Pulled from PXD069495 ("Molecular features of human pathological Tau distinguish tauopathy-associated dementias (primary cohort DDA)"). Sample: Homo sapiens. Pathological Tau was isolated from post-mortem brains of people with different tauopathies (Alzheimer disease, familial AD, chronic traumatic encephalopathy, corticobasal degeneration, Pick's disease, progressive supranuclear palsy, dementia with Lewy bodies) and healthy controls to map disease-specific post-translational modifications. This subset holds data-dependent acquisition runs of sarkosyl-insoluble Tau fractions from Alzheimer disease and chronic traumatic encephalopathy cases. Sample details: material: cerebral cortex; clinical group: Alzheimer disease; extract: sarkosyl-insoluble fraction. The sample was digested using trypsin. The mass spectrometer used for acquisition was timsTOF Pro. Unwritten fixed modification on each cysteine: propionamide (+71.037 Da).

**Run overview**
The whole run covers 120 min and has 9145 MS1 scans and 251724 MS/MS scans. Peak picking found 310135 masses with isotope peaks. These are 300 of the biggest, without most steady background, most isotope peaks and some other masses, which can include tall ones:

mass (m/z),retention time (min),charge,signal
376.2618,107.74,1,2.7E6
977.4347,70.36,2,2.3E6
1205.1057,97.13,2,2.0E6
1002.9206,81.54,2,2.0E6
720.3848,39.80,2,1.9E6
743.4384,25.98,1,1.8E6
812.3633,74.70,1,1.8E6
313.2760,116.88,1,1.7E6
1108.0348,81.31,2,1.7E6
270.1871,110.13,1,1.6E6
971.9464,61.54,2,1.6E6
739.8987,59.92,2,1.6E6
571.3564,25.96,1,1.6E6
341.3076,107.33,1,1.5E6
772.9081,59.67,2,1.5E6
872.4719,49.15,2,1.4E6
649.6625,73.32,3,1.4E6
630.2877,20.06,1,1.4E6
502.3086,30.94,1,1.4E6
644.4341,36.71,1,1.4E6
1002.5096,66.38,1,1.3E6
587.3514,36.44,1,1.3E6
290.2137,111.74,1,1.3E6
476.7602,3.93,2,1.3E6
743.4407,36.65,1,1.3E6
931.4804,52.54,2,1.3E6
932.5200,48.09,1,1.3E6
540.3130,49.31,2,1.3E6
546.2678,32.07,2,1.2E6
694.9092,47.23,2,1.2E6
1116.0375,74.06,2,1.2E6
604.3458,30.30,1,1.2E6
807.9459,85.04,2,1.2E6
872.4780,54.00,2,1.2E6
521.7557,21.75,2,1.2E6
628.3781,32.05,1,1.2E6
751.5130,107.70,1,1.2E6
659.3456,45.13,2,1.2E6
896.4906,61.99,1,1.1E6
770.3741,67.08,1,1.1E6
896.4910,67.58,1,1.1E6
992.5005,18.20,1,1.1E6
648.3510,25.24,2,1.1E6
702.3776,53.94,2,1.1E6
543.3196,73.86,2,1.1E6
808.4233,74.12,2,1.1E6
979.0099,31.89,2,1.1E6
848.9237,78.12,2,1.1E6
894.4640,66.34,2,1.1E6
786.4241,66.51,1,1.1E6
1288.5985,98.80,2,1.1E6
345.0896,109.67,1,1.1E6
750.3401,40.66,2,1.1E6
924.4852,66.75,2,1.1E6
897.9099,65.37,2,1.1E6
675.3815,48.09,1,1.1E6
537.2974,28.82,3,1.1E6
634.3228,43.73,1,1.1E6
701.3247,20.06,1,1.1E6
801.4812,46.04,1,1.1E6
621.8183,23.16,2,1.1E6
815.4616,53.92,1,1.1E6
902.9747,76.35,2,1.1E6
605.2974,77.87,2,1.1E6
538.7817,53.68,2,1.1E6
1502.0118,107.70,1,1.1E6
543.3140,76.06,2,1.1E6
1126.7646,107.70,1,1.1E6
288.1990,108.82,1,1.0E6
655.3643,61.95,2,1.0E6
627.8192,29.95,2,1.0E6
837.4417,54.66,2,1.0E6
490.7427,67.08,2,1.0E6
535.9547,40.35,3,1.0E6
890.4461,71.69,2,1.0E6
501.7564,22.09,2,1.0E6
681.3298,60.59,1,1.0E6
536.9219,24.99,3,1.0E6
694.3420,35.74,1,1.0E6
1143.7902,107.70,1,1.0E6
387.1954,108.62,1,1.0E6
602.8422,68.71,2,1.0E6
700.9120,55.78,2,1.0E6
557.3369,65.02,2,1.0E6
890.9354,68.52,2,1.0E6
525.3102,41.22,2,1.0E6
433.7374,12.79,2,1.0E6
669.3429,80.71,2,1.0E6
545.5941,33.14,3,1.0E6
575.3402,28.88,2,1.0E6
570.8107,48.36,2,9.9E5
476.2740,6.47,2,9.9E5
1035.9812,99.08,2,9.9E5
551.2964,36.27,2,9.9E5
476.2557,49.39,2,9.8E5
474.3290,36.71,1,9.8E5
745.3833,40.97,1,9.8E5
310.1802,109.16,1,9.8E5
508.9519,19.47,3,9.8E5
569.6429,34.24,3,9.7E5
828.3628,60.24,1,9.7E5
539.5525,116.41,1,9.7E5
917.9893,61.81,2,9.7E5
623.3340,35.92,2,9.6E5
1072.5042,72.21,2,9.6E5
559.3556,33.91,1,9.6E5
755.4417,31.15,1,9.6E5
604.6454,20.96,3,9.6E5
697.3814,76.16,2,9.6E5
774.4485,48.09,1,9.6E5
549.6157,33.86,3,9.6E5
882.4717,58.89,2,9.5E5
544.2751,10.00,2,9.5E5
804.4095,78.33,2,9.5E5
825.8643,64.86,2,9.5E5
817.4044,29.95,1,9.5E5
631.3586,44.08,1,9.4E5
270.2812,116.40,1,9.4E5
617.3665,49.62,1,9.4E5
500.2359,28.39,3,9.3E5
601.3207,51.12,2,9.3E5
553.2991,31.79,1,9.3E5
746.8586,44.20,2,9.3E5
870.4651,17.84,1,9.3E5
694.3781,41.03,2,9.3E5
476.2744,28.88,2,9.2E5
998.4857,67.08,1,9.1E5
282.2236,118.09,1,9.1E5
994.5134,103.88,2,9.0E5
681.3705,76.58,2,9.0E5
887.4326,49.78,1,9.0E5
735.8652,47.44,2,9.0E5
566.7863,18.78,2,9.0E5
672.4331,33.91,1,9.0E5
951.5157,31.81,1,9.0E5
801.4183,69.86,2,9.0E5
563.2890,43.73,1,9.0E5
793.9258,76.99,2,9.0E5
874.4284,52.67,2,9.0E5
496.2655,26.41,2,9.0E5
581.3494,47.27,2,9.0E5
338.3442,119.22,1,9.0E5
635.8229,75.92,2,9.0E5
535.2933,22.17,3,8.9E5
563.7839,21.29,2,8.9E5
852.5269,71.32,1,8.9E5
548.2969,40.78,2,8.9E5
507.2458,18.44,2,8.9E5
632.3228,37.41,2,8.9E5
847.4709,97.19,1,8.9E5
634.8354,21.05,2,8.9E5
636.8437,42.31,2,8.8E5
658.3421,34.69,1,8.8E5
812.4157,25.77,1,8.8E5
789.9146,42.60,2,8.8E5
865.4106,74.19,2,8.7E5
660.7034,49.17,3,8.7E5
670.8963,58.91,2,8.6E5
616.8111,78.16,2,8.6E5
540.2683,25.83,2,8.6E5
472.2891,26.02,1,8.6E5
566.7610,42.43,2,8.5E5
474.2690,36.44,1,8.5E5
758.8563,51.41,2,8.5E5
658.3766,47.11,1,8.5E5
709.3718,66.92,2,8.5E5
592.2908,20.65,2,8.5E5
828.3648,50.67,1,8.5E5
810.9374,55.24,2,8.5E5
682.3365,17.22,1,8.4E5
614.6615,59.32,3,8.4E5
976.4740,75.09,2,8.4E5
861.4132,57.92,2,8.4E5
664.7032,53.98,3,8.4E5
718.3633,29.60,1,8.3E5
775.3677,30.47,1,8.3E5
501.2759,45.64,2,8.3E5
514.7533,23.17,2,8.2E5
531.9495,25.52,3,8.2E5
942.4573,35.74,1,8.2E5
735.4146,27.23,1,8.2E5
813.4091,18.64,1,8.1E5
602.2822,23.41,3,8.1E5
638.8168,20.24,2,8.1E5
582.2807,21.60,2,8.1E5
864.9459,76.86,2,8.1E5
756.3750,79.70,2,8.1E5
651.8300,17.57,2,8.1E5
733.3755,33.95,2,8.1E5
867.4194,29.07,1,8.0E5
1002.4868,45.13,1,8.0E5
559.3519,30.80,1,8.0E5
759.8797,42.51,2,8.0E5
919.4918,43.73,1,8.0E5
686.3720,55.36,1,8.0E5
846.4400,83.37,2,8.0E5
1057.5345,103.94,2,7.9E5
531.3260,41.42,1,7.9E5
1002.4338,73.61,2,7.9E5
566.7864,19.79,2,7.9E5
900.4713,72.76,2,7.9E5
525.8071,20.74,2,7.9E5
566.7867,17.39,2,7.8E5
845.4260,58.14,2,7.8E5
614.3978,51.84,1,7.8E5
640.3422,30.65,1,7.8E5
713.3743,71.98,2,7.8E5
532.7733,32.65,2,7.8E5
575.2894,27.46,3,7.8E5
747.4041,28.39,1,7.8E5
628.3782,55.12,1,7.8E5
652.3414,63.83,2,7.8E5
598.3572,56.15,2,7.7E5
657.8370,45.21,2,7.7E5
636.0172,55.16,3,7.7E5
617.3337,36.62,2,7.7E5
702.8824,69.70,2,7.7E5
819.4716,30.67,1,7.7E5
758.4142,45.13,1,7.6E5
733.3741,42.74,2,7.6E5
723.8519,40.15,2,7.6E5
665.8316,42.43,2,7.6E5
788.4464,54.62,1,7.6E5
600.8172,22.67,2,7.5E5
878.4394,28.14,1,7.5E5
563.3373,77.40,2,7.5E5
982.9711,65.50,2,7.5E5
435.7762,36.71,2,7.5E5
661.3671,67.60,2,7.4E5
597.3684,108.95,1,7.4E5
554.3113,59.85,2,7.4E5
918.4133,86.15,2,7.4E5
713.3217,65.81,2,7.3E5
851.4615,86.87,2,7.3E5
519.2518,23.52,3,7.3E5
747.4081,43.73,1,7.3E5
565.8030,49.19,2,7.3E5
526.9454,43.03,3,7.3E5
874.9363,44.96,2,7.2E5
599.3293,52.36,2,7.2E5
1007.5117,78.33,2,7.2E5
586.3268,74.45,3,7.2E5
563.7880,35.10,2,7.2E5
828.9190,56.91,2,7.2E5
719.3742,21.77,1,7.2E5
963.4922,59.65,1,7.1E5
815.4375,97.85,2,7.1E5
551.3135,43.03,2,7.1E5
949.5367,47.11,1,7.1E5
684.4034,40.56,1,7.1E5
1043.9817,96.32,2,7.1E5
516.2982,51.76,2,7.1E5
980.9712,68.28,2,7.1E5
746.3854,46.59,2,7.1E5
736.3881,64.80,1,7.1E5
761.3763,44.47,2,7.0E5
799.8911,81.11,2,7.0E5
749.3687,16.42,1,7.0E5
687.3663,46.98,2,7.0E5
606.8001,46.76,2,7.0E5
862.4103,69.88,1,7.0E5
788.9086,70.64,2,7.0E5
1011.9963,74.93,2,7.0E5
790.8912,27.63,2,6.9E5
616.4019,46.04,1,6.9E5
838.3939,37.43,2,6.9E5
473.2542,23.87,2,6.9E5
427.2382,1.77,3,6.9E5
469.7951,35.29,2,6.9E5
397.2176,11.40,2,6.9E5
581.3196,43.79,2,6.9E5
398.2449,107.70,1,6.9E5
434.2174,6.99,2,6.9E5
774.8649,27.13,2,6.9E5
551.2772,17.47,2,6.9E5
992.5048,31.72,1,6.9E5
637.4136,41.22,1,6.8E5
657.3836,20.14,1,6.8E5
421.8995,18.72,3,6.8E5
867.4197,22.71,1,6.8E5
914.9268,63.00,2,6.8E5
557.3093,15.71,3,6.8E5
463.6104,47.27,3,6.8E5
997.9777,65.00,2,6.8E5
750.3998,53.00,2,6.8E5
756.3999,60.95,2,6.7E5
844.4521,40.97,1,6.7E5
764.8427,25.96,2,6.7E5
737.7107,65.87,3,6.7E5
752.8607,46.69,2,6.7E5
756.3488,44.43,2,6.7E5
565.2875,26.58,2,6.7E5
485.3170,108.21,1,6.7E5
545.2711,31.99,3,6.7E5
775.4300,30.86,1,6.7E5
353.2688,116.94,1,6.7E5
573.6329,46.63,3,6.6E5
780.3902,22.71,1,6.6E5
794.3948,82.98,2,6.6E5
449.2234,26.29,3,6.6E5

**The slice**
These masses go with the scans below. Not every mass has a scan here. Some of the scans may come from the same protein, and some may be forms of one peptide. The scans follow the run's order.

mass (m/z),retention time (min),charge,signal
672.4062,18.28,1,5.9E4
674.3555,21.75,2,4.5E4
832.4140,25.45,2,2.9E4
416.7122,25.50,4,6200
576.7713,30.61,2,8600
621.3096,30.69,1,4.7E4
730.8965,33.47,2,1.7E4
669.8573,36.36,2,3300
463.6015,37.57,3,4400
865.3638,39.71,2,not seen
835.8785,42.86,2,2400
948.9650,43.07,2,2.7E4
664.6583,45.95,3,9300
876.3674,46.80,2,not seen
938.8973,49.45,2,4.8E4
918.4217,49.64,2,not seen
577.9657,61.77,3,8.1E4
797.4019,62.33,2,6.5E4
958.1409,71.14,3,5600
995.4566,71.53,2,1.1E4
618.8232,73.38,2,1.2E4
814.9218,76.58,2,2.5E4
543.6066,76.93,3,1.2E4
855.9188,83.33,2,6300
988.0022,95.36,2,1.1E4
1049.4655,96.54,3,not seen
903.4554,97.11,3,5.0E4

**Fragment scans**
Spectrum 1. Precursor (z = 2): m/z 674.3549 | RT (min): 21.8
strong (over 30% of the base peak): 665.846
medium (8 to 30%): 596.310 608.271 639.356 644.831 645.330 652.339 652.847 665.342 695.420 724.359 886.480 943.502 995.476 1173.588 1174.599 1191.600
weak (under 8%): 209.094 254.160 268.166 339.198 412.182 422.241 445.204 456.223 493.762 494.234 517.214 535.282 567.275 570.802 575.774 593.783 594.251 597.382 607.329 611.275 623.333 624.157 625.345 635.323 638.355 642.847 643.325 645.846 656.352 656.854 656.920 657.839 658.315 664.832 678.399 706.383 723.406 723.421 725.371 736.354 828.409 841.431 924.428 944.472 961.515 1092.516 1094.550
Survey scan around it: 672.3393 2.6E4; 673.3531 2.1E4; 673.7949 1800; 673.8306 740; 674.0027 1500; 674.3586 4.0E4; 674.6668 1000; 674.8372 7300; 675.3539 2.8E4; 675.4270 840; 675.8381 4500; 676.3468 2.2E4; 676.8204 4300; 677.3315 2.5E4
Ion assignments:
724.359 y(6)
924.428 y(8)
995.476 y(9)
1094.550 y(10)
1191.600 y(11)
596.310 y(11)^2
254.160 b(2)
723.421 b(7)
886.480 b(8)
943.502 b(9)
1173.588 b(11)
445.204 y(4)-17
608.271 y(5)-17
607.329 b(6)-17
706.383 b(7)-17
695.420 a(7)
665.342 prec-18^2
665.846 prec-17^2
268.166 internal-PVA
1174.599 b(11) M+1
Call: RPVAAEVYGTER [99%]
Source protein: Lactotransferrin (LTF, P02788)

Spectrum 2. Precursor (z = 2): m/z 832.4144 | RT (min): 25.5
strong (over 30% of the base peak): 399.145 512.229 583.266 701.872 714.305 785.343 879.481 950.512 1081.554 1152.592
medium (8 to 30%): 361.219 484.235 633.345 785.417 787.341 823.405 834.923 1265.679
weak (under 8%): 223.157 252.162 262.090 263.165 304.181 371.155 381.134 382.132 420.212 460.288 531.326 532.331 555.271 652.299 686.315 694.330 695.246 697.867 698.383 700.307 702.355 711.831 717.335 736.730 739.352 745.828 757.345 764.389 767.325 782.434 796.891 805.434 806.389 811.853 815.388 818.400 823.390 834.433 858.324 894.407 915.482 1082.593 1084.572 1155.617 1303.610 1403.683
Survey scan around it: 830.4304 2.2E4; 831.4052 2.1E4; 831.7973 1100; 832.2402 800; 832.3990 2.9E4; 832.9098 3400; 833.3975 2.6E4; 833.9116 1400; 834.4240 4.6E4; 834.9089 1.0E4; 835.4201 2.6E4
Ion assignments:
361.219 y(3)
460.288 y(4)
531.326 y(5)
782.434 y(7)
879.481 y(8)
950.512 y(9)
1081.554 y(10)
1152.592 y(11)
1265.679 y(12)
633.345 y(12)^2
701.872 y(13)^2
262.090 b(2)
399.145 b(3)
512.229 b(4)
583.266 b(5)
714.305 b(6)
785.343 b(7)
1303.610 b(12)
652.299 b(12)^2
381.134 b(3)-18
767.325 b(7)-18
371.155 a(3)
484.235 a(4)
555.271 a(5)
686.315 a(6)
757.345 a(7)
823.405 prec-18^2
Call: SCHLAMAPNHAVVSR [99%]
Source protein: Lactotransferrin (LTF, P02788)

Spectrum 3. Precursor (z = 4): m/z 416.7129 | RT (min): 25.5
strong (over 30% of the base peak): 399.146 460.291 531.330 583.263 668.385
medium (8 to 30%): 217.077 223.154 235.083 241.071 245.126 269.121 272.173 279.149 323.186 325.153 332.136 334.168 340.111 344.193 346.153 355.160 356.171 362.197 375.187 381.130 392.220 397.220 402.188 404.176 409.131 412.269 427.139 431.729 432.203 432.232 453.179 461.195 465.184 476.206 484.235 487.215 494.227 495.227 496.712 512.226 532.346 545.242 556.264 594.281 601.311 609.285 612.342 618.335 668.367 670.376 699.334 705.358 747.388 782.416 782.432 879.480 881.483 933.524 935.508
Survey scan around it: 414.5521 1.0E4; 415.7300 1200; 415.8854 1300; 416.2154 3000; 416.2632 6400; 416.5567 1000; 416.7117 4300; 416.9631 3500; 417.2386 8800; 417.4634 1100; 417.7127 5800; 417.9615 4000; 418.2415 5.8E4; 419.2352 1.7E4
The same neutral mass as scan 2, at another charge and at about the same time. Recurring here: that scan's b(3), b(4), b(5), y(4), y(5), y(7) and y(8).
Ion assignments:
460.291 y(4)
531.330 y(5)
668.385 y(6)
782.432 y(7)
879.480 y(8)
399.146 b(3)
512.226 b(4)
583.263 b(5)
402.188 b(11)^3
245.126 y(2)-17
344.193 y(3)-17
431.729 y(8)-17^2
381.130 b(3)-18
494.227 b(4)-18
484.235 a(4)
618.335 internal-PNHAVV
Call: SCHLAMAPNHAVVSR [99%]
Source protein: Lactotransferrin (LTF, P02788)

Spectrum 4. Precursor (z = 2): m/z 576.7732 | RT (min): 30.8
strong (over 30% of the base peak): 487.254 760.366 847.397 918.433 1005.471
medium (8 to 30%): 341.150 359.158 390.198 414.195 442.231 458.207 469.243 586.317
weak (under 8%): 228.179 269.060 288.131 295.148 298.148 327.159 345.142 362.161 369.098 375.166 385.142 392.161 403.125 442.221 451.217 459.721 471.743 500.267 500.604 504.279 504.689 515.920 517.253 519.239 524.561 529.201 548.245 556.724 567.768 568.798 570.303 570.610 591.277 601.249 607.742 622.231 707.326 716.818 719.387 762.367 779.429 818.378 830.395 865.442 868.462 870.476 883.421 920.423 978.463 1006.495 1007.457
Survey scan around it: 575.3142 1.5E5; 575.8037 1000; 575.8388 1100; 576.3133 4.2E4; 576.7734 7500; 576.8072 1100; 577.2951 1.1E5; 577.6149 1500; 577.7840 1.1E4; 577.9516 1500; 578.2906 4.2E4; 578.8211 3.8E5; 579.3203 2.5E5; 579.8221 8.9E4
Ion assignments:
390.198 y(4)
487.254 y(5)
586.317 y(6)
760.366 y(7)
847.397 y(8)
918.433 y(9)
459.721 y(9)^2
1005.471 y(10)
469.243 y(5)-18
288.131 b(3)-18
375.166 b(4)-18
567.768 prec-18^2
458.207 internal-SCVP
Call: FSASCVPGADK [99%]
Source protein: Lactotransferrin (LTF, P02788)

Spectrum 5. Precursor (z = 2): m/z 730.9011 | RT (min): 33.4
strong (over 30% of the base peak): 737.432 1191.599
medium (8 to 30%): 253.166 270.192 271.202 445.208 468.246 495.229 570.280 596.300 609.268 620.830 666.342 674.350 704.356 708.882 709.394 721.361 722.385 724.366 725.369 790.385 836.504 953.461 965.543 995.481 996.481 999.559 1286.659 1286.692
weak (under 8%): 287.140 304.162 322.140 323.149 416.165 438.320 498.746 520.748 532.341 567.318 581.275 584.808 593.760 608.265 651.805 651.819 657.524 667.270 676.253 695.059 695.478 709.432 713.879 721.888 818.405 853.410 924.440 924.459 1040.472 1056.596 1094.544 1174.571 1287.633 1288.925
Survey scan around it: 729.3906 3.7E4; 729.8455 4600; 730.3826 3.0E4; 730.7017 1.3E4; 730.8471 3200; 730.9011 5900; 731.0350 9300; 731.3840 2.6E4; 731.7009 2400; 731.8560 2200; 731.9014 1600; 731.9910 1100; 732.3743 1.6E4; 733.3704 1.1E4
Relative to scan 1, this peptide measures about 113.09 Da heavier. Shared peaks include scan 1's y(6), y(8), y(9), y(10), y(11) and y(11)^2. Moved by the same mass: scan 1's b(7) to 836.504 (b(8) here), b(8) to 999.559 (b(9) here), b(9) to 1056.596 (b(10) here), b(11) to 1286.659 (b(12) here).
Ion assignments:
304.162 y(2)
724.366 y(6)
853.410 y(7)
924.440 y(8)
995.481 y(9)
1094.544 y(10)
1191.599 y(11)
596.300 y(11)^2
674.350 y(12)^2
270.192 b(2)
737.432 b(7)
836.504 b(8)
999.559 b(9)
1056.596 b(10)
1286.659 b(12)
287.140 y(2)-17
445.208 y(4)-17
608.265 y(5)-17
1174.571 y(11)-17
253.166 b(2)-17
709.432 a(7)
721.888 prec-18^2
722.385 prec-17^2
322.140 internal-YGT
468.246 internal-PVAAE
Call: LRPVAAEVYGTER [99%]
Source protein: Lactotransferrin (LTF, P02788)

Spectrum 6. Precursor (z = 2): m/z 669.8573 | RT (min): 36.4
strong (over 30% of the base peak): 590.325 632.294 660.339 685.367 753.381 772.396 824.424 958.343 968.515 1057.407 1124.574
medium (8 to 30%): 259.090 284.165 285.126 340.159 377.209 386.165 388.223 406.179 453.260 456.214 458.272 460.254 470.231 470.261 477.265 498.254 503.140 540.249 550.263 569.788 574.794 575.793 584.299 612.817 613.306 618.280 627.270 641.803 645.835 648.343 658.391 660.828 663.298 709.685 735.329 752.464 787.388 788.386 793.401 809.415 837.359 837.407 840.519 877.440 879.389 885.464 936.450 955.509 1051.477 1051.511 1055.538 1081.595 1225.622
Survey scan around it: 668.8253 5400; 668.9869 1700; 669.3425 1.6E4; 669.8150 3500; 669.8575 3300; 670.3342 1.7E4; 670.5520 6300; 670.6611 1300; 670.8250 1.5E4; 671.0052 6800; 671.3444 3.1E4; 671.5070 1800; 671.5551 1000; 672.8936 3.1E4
Ion assignments:
590.325 y(6)
753.381 y(7)
824.424 y(8)
1124.574 y(11)
1225.622 y(12)
613.306 y(12)^2
1051.511 b(11)
284.165 b(3)-18
498.254 b(5)-17
788.386 b(8)-18
Call: LTSNVAYGSTGIR [99%]
Source protein: Pantothenate kinase 2, mitochondrial (PANK2, Q9BZ23) (or a close relative)

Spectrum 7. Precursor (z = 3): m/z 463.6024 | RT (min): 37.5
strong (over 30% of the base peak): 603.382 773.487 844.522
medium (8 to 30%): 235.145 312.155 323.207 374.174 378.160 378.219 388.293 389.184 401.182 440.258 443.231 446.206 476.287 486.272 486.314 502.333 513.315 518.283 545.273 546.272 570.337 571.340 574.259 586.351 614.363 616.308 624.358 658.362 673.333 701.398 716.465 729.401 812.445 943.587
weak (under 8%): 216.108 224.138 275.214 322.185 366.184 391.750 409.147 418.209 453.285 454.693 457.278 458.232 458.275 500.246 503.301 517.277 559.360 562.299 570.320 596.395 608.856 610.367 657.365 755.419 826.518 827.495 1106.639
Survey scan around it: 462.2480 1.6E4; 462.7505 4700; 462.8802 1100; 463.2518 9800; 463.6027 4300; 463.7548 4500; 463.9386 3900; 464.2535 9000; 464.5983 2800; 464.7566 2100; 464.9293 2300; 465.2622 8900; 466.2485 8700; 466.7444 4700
Ion assignments:
388.293 y(3)
502.333 y(4)
603.382 y(5)
716.465 y(6)
773.487 y(7)
844.522 y(8)
943.587 y(9)
1106.639 y(10)
446.206 b(4)
545.273 b(5)
616.308 b(6)
673.333 b(7)
586.351 y(5)-17
826.518 y(8)-18
827.495 y(8)-17
608.856 y(11)-18^2
418.209 a(4)
517.277 a(5)
389.184 internal-PQY
457.278 internal-TNLK
Call: GPQYVAGITNLKK [99%]
Source protein: Lactotransferrin (LTF, P02788)

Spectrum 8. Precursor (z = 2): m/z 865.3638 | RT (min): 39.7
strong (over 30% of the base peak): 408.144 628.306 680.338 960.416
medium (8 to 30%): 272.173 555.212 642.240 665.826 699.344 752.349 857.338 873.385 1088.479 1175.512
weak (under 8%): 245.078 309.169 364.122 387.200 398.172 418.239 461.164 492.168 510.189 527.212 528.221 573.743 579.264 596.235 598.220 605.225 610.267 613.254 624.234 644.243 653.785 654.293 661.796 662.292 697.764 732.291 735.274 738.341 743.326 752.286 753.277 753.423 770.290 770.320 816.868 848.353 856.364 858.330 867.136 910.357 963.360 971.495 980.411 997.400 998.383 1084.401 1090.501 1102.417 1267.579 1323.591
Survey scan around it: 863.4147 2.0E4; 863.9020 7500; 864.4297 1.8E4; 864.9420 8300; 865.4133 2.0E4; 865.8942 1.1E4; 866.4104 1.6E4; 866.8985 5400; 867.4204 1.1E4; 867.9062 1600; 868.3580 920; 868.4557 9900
Ion assignments:
272.173 y(2)
387.200 y(3)
628.306 y(6)
699.344 y(7)
873.385 y(8)
960.416 y(9)
1088.479 y(10)
1175.512 y(11)
661.796 y(12)^2
743.326 y(13)^2
245.078 b(2)
408.144 b(3)
555.212 b(4)
642.240 b(5)
770.290 b(6)
857.338 b(7)
1102.417 b(9)
624.234 b(5)-18
752.286 b(6)-18
753.277 b(6)-17
1084.401 b(9)-18
527.212 a(4)
856.364 prec-18^2
398.172 internal-YFS
Call: DEYFSQSCAPGSDPR [99%]
Source protein: Lactotransferrin (LTF, P02788)

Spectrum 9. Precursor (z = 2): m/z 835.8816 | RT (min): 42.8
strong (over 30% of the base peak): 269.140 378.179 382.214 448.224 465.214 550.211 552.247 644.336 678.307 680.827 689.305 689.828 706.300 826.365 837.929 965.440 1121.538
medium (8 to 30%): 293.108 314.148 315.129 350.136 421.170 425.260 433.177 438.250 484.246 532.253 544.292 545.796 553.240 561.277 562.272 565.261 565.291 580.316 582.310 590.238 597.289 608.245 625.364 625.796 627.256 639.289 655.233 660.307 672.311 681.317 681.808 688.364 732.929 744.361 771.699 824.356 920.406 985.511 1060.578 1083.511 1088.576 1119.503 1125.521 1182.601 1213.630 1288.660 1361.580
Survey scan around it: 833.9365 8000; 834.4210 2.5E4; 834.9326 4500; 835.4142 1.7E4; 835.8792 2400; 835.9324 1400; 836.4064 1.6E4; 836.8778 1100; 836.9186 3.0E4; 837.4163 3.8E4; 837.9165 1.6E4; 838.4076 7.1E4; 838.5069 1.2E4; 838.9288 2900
Ion assignments:
378.179 y(3)
465.214 y(4)
552.247 y(5)
689.305 y(6)
965.440 y(8)
1121.538 y(10)
561.277 y(10)^2
625.796 y(11)^2
689.828 y(12)^2
293.108 b(2)
421.170 b(3)
550.211 b(4)
706.300 b(6)
1119.503 b(9)
680.827 y(12)-18^2
681.317 y(12)-17^2
678.307 a(6)
315.129 internal-QEG
Call: YEQEGVYIHSSCGK [99%]
Source protein: TBC1 domain family member 15 (TBC1D15, Q8TC07)

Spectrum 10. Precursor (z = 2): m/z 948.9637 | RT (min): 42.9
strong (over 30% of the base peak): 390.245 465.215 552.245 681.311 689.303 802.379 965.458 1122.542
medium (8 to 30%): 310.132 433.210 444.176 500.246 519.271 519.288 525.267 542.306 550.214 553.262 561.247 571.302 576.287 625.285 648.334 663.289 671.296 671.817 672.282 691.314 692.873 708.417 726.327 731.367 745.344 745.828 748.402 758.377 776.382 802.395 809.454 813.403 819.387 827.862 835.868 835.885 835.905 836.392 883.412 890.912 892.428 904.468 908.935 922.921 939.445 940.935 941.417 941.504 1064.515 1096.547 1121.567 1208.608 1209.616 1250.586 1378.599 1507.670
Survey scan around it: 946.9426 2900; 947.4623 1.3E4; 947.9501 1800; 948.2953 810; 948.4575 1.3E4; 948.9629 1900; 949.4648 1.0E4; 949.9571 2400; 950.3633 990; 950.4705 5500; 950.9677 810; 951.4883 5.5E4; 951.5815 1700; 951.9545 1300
Relative to scan 9, this peptide measures about 226.16 Da heavier. Recurring here: scan 9's y(4), y(5), y(6) and y(8). Shifted by that mass: scan 9's b(4) to 776.382 (b(6) here).
Ion assignments:
465.215 y(4)
552.245 y(5)
689.303 y(6)
802.395 y(7)
965.458 y(8)
1064.515 y(9)
1250.586 y(11)
1507.670 y(13)
835.885 y(14)^2
892.428 y(15)^2
390.245 b(3)
519.288 b(4)
776.382 b(6)
1208.608 b(10)
671.296 y(6)-18
672.282 y(6)-17
681.311 y(12)-17^2
745.344 y(13)-18^2
745.828 y(13)-17^2
883.412 y(15)-18^2
758.377 b(6)-18
444.176 internal-EQEG
550.214 internal-YEQE
836.392 y(14)^2 M+1
Call: IIYEQEGVYIHSSCGK [99%]
Source protein: TBC1 domain family member 15 (TBC1D15, Q8TC07)

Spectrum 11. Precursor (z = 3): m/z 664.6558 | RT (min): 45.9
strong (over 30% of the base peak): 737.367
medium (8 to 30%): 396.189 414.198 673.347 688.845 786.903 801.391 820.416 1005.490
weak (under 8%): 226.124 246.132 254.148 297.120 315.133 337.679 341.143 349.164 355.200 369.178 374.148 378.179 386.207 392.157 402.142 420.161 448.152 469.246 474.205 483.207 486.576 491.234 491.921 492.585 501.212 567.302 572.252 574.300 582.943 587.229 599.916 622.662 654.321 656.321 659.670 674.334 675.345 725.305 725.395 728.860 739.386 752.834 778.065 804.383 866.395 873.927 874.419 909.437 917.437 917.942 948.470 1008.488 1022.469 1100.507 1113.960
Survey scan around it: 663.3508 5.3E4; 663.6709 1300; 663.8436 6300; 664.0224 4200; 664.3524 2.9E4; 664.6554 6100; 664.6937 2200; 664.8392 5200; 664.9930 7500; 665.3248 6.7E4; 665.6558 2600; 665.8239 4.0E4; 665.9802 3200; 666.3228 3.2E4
Ion assignments:
349.164 y(2)
673.347 y(5)
820.416 y(6)
948.470 y(7)
1005.490 y(8)
567.302 y(9)^2
688.845 y(12)^2
737.367 y(13)^2
786.903 y(14)^2
873.927 y(15)^2
917.437 y(16)^2
420.161 b(4)
909.437 b(17)^2
656.321 y(5)-17
728.860 y(13)-17^2
402.142 b(4)-18
501.212 b(5)-18
254.148 internal-VPG
Call: SASCVPGADKGQFPNLCR [99%]
Source protein: Lactotransferrin (LTF, P02788)

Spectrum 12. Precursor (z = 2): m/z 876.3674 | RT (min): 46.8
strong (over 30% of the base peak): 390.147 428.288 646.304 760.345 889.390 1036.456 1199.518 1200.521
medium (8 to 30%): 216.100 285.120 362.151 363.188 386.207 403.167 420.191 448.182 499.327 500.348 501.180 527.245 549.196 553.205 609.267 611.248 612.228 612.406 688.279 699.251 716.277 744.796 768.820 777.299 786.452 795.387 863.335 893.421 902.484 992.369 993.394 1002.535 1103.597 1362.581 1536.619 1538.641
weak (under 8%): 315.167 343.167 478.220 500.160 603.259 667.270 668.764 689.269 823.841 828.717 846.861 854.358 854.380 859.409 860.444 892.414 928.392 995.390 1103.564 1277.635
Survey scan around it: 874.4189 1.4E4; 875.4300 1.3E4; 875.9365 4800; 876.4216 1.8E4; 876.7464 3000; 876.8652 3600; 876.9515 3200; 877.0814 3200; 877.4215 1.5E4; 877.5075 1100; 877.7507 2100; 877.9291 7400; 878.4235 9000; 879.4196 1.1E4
Ion assignments:
363.188 y(3)
478.220 y(4)
646.304 y(6)
760.345 y(7)
889.390 y(8)
1036.456 y(9)
1199.518 y(10)
1362.581 y(11)
1536.619 y(12)
768.820 y(12)^2
216.100 b(2)
390.147 b(3)
553.205 b(4)
716.277 b(5)
863.335 b(6)
992.369 b(7)
823.841 y(13)-18^2
699.251 b(5)-17
362.151 a(3)
688.279 a(5)
501.180 internal-CYY
1200.521 y(10) M+1
Call: SQCYYFENPADSEK [99%]
Source protein: Pantothenate kinase 2, mitochondrial (PANK2, Q9BZ23)

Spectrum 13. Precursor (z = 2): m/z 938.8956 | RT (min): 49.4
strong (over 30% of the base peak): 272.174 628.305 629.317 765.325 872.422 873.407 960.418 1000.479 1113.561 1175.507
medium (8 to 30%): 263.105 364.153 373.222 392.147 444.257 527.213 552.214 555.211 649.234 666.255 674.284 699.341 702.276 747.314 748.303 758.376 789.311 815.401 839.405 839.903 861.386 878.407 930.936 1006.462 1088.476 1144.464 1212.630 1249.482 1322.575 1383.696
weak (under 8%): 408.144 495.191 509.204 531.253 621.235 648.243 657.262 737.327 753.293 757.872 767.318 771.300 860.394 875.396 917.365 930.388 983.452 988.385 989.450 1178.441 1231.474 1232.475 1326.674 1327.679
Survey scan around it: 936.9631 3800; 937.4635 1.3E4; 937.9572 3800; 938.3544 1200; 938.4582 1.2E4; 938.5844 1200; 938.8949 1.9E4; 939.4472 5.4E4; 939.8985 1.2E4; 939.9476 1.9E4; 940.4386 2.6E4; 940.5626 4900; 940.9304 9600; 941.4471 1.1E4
Relative to scan 8, the neutral mass is about 147.06 Da heavier. Shared peaks include scan 8's y(2), y(6), y(7), y(9), y(10) and y(11). Moved by the same mass: scan 8's b(2) to 392.147 (b(3) here), b(3) to 555.211 (b(4) here), b(4) to 702.276 (b(5) here), b(5) to 789.311 (b(6) here), b(6) to 917.365 (b(7) here).
Ion assignments:
272.174 y(2)
531.253 y(5)
628.305 y(6)
699.341 y(7)
960.418 y(9)
1088.476 y(10)
1175.507 y(11)
1322.575 y(12)
263.105 b(2)
392.147 b(3)
555.211 b(4)
702.276 b(5)
789.311 b(6)
917.365 b(7)
1178.441 b(9)
1249.482 b(10)
771.300 b(6)-18
1231.474 b(10)-18
364.153 a(3)
527.213 a(4)
674.284 a(5)
930.388 prec-17^2
1232.475 b(10)-18 M+1
Call: FDEYFSQSCAPGSDPR [99%]
Source protein: Lactotransferrin (LTF, P02788)
Probable second peptide in the scan: EAYMGNVLQGGEGQAPTR, 2+, precursor 939.45. Ions: y(3) 373.222, y(4) 444.257, b(4) 495.191, b(5) 552.214, b(6) 666.255, y(7) 758.376, b(7) 765.325, y(8) 815.401, y(9) 872.422, b(8) 878.407, y(10) 1000.479, b(9) 1006.462, y(11) 1113.561, y(12) 1212.630, y(13) 1326.674, y(14) 1383.696

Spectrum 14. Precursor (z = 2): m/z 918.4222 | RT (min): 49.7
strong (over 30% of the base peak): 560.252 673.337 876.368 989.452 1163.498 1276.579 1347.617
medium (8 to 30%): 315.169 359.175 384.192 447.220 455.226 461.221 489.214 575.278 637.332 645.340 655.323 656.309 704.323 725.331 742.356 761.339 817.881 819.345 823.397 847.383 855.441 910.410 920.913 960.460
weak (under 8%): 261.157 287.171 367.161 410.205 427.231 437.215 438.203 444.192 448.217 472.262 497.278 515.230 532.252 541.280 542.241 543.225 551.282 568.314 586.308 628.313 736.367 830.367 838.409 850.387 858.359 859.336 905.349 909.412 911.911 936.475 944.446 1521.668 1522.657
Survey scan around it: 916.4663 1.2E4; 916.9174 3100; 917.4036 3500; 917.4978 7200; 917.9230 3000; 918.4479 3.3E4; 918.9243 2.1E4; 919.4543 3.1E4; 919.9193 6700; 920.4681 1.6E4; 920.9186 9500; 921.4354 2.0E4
Ion assignments:
261.157 y(2)
447.220 y(4)
575.278 y(5)
704.323 y(6)
819.345 y(7)
876.368 y(8)
989.452 y(9)
1163.498 y(10)
1276.579 y(11)
1347.617 y(12)
1521.668 y(13)
761.339 y(13)^2
817.881 y(14)^2
315.169 b(3)
489.214 b(4)
560.252 b(5)
673.337 b(6)
847.383 b(7)
960.460 b(8)
858.359 y(8)-18
859.336 y(8)-17
542.241 b(5)-18
543.225 b(5)-17
655.323 b(6)-18
656.309 b(6)-17
830.367 b(7)-17
287.171 a(3)
461.221 a(4)
532.252 a(5)
645.340 a(6)
909.412 prec-18^2
359.175 internal-LCA
472.262 internal-LCAL
Call: SNLCALCIGDEQGENK [99%]
Source protein: Lactotransferrin (LTF, P02788)

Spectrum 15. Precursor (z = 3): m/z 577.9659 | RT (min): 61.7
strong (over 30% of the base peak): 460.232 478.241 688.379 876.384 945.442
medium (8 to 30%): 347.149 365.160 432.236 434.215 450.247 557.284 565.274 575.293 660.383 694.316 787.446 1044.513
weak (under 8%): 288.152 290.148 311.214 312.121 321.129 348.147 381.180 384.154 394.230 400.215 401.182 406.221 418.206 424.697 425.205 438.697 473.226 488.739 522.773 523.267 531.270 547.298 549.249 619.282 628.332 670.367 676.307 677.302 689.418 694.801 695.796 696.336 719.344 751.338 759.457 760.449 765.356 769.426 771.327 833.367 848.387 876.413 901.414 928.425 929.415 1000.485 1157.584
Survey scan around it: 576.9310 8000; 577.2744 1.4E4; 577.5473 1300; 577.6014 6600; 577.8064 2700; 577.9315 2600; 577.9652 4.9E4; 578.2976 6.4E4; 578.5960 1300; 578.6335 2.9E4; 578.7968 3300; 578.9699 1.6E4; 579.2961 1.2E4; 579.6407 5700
Ion assignments: nothing assigned
Call: no reliable match

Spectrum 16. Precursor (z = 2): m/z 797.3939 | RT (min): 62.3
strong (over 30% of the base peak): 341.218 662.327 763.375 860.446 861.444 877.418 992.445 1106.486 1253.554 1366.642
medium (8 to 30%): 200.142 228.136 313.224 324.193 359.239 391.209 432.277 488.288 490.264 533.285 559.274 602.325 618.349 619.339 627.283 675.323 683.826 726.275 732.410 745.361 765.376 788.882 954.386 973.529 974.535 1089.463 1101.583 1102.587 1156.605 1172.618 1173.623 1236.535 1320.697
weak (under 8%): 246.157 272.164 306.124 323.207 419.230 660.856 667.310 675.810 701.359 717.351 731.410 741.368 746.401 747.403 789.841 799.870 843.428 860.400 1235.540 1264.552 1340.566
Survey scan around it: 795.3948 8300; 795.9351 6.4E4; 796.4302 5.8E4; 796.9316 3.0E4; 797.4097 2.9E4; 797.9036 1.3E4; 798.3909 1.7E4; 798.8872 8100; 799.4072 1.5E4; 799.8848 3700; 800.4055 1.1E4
Ion assignments:
246.157 y(2)
359.239 y(3)
533.285 y(4)
662.327 y(5)
763.375 y(6)
877.418 y(7)
992.445 y(8)
1106.486 y(9)
1253.554 y(10)
627.283 y(10)^2
1366.642 y(11)
683.826 y(11)^2
228.136 b(2)
341.218 b(3)
488.288 b(4)
602.325 b(5)
717.351 b(6)
1235.540 b(10)
745.361 y(6)-18
860.400 y(7)-17
1089.463 y(9)-17
1236.535 y(10)-17
323.207 b(3)-18
324.193 b(3)-17
200.142 a(2)
313.224 a(3)
788.882 prec-17^2
Call: NLLFNDNTECLAR [99%]
Source protein: Lactotransferrin (LTF, P02788)
Probable second peptide in the scan: SALFAQLNQGEAITK, 2+, precursor 795.93. Ions: b(4) 419.230, b(5) 490.264, y(6) 618.349, b(7) 731.410, y(7) 746.401, y(8) 860.446, y(9) 973.529, y(10) 1101.583, y(11) 1172.618

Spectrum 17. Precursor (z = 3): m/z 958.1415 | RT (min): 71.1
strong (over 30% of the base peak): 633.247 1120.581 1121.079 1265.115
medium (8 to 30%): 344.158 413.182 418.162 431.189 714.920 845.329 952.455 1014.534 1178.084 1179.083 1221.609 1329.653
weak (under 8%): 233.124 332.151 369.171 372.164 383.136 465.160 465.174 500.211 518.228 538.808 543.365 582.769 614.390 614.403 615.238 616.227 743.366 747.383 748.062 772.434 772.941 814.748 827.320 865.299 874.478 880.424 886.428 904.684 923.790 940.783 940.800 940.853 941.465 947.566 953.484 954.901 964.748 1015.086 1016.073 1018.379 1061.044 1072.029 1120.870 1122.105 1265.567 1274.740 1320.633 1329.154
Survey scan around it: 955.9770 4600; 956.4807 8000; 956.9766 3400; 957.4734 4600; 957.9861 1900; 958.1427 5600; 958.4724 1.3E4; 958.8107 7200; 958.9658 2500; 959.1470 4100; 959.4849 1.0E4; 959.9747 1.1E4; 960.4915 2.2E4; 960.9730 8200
Ion assignments:
543.365 y(5)
614.403 y(6)
947.566 y(9)
538.808 y(10)^2
714.920 y(13)^2
772.434 y(14)^2
1014.534 y(18)^2
1120.581 y(20)^2
1178.084 y(21)^2
1221.609 y(22)^2
1265.115 y(23)^2
1329.154 y(24)^2
344.158 b(3)
431.189 b(4)
518.228 b(5)
633.247 b(6)
845.329 b(8)
1320.633 y(24)-17^2
413.182 b(4)-18
500.211 b(5)-18
615.238 b(6)-18
616.227 b(6)-17
827.320 b(8)-18
954.901 b(17)-17^2
952.455 prec-17^3
772.941 y(14)^2 M+1
1121.079 y(20)^2 M+1
Call: SQQSSDPDPNCVDRPVEGYLAVAVVR [90%]
Source protein: Lactotransferrin (LTF, P02788)

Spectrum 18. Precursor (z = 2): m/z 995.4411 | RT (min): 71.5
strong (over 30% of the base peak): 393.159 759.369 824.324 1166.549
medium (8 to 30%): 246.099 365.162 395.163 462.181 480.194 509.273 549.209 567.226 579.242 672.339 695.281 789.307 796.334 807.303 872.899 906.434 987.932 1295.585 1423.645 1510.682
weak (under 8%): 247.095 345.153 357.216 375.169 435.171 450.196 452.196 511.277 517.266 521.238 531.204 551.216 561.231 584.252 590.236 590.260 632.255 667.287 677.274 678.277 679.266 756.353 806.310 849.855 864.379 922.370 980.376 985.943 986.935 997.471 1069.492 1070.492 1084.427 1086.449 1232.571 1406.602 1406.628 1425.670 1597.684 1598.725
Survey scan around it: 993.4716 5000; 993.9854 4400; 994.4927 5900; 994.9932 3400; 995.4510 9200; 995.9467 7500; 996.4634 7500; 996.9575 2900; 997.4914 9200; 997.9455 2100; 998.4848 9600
Ion assignments:
509.273 y(5)
672.339 y(6)
759.369 y(7)
906.434 y(8)
1069.492 y(9)
1166.549 y(10)
1295.585 y(11)
1423.645 y(12)
1510.682 y(13)
872.899 y(15)^2
393.159 b(3)
480.194 b(4)
567.226 b(5)
695.281 b(6)
824.324 b(7)
1084.427 b(9)
1406.628 y(12)-17
864.379 y(15)-17^2
462.181 b(4)-18
549.209 b(5)-18
677.274 b(6)-18
806.310 b(7)-18
807.303 b(7)-17
365.162 a(3)
452.196 a(4)
667.287 a(6)
796.334 a(7)
986.935 prec-17^2
450.196 internal-FSSQ
561.231 internal-YFSY
Call: CAFSSQEPYFSYSGAFK [99%]
Source protein: Lactotransferrin (LTF, P02788)

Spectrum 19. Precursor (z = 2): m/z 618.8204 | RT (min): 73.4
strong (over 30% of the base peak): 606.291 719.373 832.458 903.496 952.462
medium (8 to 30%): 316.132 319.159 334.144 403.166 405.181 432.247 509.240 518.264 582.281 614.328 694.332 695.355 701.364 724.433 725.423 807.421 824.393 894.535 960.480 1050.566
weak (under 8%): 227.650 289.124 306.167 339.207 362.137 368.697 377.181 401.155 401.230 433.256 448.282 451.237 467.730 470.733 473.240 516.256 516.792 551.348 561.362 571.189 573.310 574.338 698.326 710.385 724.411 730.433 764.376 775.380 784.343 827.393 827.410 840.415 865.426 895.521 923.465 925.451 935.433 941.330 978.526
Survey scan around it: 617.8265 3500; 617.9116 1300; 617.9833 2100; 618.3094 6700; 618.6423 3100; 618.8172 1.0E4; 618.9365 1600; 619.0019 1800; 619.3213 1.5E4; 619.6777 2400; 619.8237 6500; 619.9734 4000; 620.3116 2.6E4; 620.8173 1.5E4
Ion assignments:
319.159 y(3)
432.247 y(4)
606.291 y(5)
719.373 y(6)
832.458 y(7)
903.496 y(8)
1050.566 y(9)
334.144 b(3)
405.181 b(4)
518.264 b(5)
701.364 y(6)-18
316.132 b(3)-18
377.181 a(4)
403.166 internal-CLD
Call: ADFALLCLDGK [99%]
Source protein: Lactotransferrin (LTF, P02788)

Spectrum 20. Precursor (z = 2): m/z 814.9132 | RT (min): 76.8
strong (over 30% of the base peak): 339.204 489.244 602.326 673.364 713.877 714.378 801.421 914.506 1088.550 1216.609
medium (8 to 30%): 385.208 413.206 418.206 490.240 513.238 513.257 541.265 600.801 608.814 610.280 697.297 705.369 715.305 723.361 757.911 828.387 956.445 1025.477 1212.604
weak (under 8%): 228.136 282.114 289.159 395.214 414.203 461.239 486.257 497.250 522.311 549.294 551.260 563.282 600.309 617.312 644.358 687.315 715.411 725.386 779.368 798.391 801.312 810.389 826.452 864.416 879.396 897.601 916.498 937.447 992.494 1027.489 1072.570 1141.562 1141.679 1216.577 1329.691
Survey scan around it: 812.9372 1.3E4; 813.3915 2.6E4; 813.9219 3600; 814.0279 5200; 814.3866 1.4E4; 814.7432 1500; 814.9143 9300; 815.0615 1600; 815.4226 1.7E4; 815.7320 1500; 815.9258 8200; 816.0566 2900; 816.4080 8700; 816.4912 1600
Ion assignments:
289.159 y(2)
418.206 y(3)
489.244 y(4)
602.326 y(5)
673.364 y(6)
801.421 y(7)
914.506 y(8)
1088.550 y(9)
1216.609 y(10)
608.814 y(10)^2
1329.691 y(11)
713.877 y(12)^2
413.206 b(4)
541.265 b(5)
715.305 b(6)
828.387 b(7)
956.445 b(8)
1027.489 b(9)
705.369 y(12)-17^2
282.114 b(3)-18
697.297 b(6)-18
810.389 b(7)-18
385.208 a(4)
687.315 a(6)
339.204 internal-PIQ
714.378 y(12)^2 M+1
Call: DSPIQCIQAIAENR [99%]
Source protein: Lactotransferrin (LTF, P02788)

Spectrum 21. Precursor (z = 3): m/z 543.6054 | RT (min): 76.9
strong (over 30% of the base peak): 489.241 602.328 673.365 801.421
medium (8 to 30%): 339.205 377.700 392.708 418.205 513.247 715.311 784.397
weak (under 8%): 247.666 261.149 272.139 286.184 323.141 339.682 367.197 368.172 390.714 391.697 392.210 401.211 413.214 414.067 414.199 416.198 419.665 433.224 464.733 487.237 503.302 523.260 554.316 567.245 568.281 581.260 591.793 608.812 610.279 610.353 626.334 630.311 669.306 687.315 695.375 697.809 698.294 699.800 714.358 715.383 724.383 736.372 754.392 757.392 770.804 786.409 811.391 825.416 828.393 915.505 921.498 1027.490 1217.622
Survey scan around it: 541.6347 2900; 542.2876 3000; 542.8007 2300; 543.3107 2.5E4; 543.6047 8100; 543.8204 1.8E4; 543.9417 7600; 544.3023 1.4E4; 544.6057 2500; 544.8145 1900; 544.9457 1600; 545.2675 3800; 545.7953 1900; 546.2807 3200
Same neutral mass as scan 20, at another charge and at about the same time. Recurring here: scan 20's b(7), b(9), y(3), y(4), y(5), y(6), y(7) and y(10)^2.
Ion assignments:
418.205 y(3)
489.241 y(4)
602.328 y(5)
673.365 y(6)
801.421 y(7)
401.211 y(7)^2
608.812 y(10)^2
757.392 y(13)^2
715.311 b(6)
828.393 b(7)
1027.490 b(9)
272.139 y(2)-17
784.397 y(7)-17
392.210 y(7)-18^2
392.708 y(7)-17^2
523.260 b(5)-18
698.294 b(6)-17
687.315 a(6)
339.205 internal-PIQ
416.198 internal-IQC
487.237 internal-CIQA
513.247 internal-PIQC
626.334 internal-PIQCI
754.392 internal-PIQCIQ
Call: DSPIQCIQAIAENR [99%]
Source protein: Lactotransferrin (LTF, P02788)

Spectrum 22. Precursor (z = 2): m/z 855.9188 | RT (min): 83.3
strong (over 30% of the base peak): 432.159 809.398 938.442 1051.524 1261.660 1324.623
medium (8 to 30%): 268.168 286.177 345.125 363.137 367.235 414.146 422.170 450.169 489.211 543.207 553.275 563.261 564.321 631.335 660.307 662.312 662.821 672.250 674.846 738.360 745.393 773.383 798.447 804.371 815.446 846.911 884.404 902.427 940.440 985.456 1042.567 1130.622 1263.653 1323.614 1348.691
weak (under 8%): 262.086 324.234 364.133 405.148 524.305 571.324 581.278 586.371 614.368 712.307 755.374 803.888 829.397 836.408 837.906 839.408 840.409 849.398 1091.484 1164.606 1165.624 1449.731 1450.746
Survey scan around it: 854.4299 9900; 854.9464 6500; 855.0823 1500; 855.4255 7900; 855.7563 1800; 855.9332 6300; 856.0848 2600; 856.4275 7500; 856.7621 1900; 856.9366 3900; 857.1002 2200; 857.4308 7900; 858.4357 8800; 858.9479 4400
Ion assignments:
564.321 y(4)
738.360 y(5)
809.398 y(6)
938.442 y(7)
1051.524 y(8)
1164.606 y(9)
1261.660 y(10)
631.335 y(10)^2
1348.691 y(11)
674.846 y(11)^2
1449.731 y(12)
262.086 b(2)
363.137 b(3)
450.169 b(4)
660.307 b(6)
773.383 b(7)
902.427 b(8)
345.125 b(3)-18
432.159 b(4)-18
755.374 b(7)-18
422.170 a(4)
745.393 a(7)
846.911 prec-18^2
524.305 internal-PLLEA
1450.746 y(12) M+1
Call: CSTSPLLEACEFLR [99%]
Source protein: Lactotransferrin (LTF, P02788)

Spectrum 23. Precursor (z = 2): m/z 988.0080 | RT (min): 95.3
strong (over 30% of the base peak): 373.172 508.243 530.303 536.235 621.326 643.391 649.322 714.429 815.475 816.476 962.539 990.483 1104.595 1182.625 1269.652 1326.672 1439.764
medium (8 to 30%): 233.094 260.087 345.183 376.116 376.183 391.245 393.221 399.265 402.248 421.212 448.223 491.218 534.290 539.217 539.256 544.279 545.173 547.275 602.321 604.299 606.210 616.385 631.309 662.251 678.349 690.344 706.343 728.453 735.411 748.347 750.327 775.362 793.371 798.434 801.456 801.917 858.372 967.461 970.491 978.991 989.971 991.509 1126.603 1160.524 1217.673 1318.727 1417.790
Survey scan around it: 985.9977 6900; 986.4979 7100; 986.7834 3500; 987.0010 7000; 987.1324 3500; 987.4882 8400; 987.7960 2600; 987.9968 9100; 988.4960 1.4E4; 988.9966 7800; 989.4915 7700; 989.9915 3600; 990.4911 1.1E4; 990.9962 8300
Ion assignments:
402.248 y(3)
530.303 y(4)
643.391 y(5)
714.429 y(6)
815.475 y(7)
962.539 y(8)
1182.625 y(10)
1269.652 y(11)
1326.672 y(12)
1439.764 y(13)
801.917 y(14)^2
260.087 b(3)
373.172 b(4)
536.235 b(5)
649.322 b(6)
706.343 b(7)
793.371 b(8)
1160.524 b(11)
798.434 y(7)-17
631.309 b(6)-18
775.362 b(8)-18
508.243 a(5)
621.326 a(6)
678.349 a(7)
978.991 prec-18^2
Call: DSGLYLGSGYFTAIQNLR [99%]
Source protein: Lactotransferrin (LTF, P02788)

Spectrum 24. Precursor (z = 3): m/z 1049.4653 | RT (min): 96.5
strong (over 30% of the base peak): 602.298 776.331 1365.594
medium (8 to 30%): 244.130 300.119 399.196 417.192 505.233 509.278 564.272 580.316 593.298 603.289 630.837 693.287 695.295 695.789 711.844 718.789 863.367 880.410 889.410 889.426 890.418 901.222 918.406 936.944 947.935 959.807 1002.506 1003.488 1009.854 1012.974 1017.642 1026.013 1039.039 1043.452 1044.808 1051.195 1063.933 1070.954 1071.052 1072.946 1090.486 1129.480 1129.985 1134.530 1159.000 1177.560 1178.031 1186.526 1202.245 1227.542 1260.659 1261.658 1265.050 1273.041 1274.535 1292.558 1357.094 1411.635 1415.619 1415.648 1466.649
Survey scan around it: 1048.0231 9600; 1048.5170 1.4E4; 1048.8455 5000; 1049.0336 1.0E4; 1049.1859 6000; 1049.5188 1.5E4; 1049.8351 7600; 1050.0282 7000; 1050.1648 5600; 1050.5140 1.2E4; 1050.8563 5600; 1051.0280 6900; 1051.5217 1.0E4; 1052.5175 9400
Ion assignments:
505.233 y(4)
602.298 y(5)
776.331 y(6)
889.426 y(7)
1002.506 y(8)
947.935 y(15)^2
1227.542 y(20)^2
1365.594 y(22)^2
417.192 b(4)
564.272 b(5)
1072.946 b(18)^2
1129.480 b(19)^2
1273.041 b(21)^2
1357.094 y(22)-17^2
300.119 b(3)-18
1063.933 b(18)-18^2
1043.452 prec-18^3
1129.985 b(19)^2 M+1
Call: ESTVFEDLSDEAERDEYELLCPDNTR [90%]
Source protein: Lactotransferrin (LTF, P02788)

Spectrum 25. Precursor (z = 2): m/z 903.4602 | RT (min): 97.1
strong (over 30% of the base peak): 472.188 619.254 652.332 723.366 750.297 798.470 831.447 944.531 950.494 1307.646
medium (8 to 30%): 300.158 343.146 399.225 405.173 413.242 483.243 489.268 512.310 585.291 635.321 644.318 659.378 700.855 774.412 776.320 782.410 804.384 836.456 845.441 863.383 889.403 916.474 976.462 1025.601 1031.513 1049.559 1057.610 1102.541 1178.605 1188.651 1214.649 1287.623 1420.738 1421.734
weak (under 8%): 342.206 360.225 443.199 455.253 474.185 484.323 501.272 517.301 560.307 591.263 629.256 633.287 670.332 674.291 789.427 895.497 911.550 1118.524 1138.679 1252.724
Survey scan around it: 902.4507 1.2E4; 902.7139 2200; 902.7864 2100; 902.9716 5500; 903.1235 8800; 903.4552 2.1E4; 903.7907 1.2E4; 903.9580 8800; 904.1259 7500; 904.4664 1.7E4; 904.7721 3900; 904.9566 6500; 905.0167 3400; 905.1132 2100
Ion assignments: nothing assigned
Call: no reliable match
Some peaks fit a peptide that may have been co-isolated: VAEVLFDAADANAIEEVNLAYENVK, 3+, precursor 903.13. Ions: b(3) 300.158, y(3) 360.225, b(4) 399.225, y(4) 489.268, b(5) 512.310, y(5) 652.332, b(6) 659.378, y(6) 723.366, y(7) 836.456, b(8) 845.441, b(9) 916.474, y(8) 950.494, y(9) 1049.559, b(11) 1102.541, y(10) 1178.605, b(13) 1287.623, y(11) 1307.646, y(12) 1420.738

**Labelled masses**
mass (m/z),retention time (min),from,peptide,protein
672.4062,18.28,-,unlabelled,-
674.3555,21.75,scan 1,RPVAAEVYGTER,LTF
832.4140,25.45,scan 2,SCHLAMAPNHAVVSR,LTF
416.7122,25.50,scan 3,SCHLAMAPNHAVVSR,LTF
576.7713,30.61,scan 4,FSASCVPGADK,LTF
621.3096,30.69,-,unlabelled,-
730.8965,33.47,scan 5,LRPVAAEVYGTER,LTF
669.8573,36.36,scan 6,LTSNVAYGSTGIR,PANK2 (or a close relative)
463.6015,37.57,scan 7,GPQYVAGITNLKK,LTF
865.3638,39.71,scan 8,DEYFSQSCAPGSDPR,LTF
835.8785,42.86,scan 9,YEQEGVYIHSSCGK,TBC1D15
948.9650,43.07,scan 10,IIYEQEGVYIHSSCGK,TBC1D15
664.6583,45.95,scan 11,SASCVPGADKGQFPNLCR,LTF
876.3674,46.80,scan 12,SQCYYFENPADSEK,PANK2
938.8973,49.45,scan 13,FDEYFSQSCAPGSDPR,LTF
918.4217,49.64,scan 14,SNLCALCIGDEQGENK,LTF
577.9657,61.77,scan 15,unlabelled,-
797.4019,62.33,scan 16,NLLFNDNTECLAR,LTF
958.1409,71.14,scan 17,SQQSSDPDPNCVDRPVEGYLAVAVVR,LTF
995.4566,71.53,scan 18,CAFSSQEPYFSYSGAFK,LTF
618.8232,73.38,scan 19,ADFALLCLDGK,LTF
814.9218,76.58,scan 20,DSPIQCIQAIAENR,LTF
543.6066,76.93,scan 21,DSPIQCIQAIAENR,LTF
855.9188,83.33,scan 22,CSTSPLLEACEFLR,LTF
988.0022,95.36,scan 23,DSGLYLGSGYFTAIQNLR,LTF
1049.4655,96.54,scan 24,ESTVFEDLSDEAERDEYELLCPDNTR,LTF
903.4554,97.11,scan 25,unlabelled,-

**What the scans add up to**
- Scans 1, 2, 3, 4, 5, 7, 8, 11, 13, 14, 16, 17, 18, 19, 20, 21, 22, 23 and 24: 17 peptides of Lactotransferrin (LTF, P02788). These scans cover residues 59-72, 93-105, 172-190, 200-216, 230-255, 334-351, 436-461, 504-535, 588-598, 607-621, 659-671 and 683-709 of its 710 residues.
- Scans 6 and 12: 2 peptides of Pantothenate kinase 2, mitochondrial (PANK2, Q9BZ23). These scans cover residues 252-264 and 358-371 of its 570 residues. 1 of the peptides could also come from a close relative.
- Scans 9 and 10: 2 peptides of TBC1 domain family member 15 (TBC1D15, Q8TC07). These scans cover residues 11-26 of its 691 residues.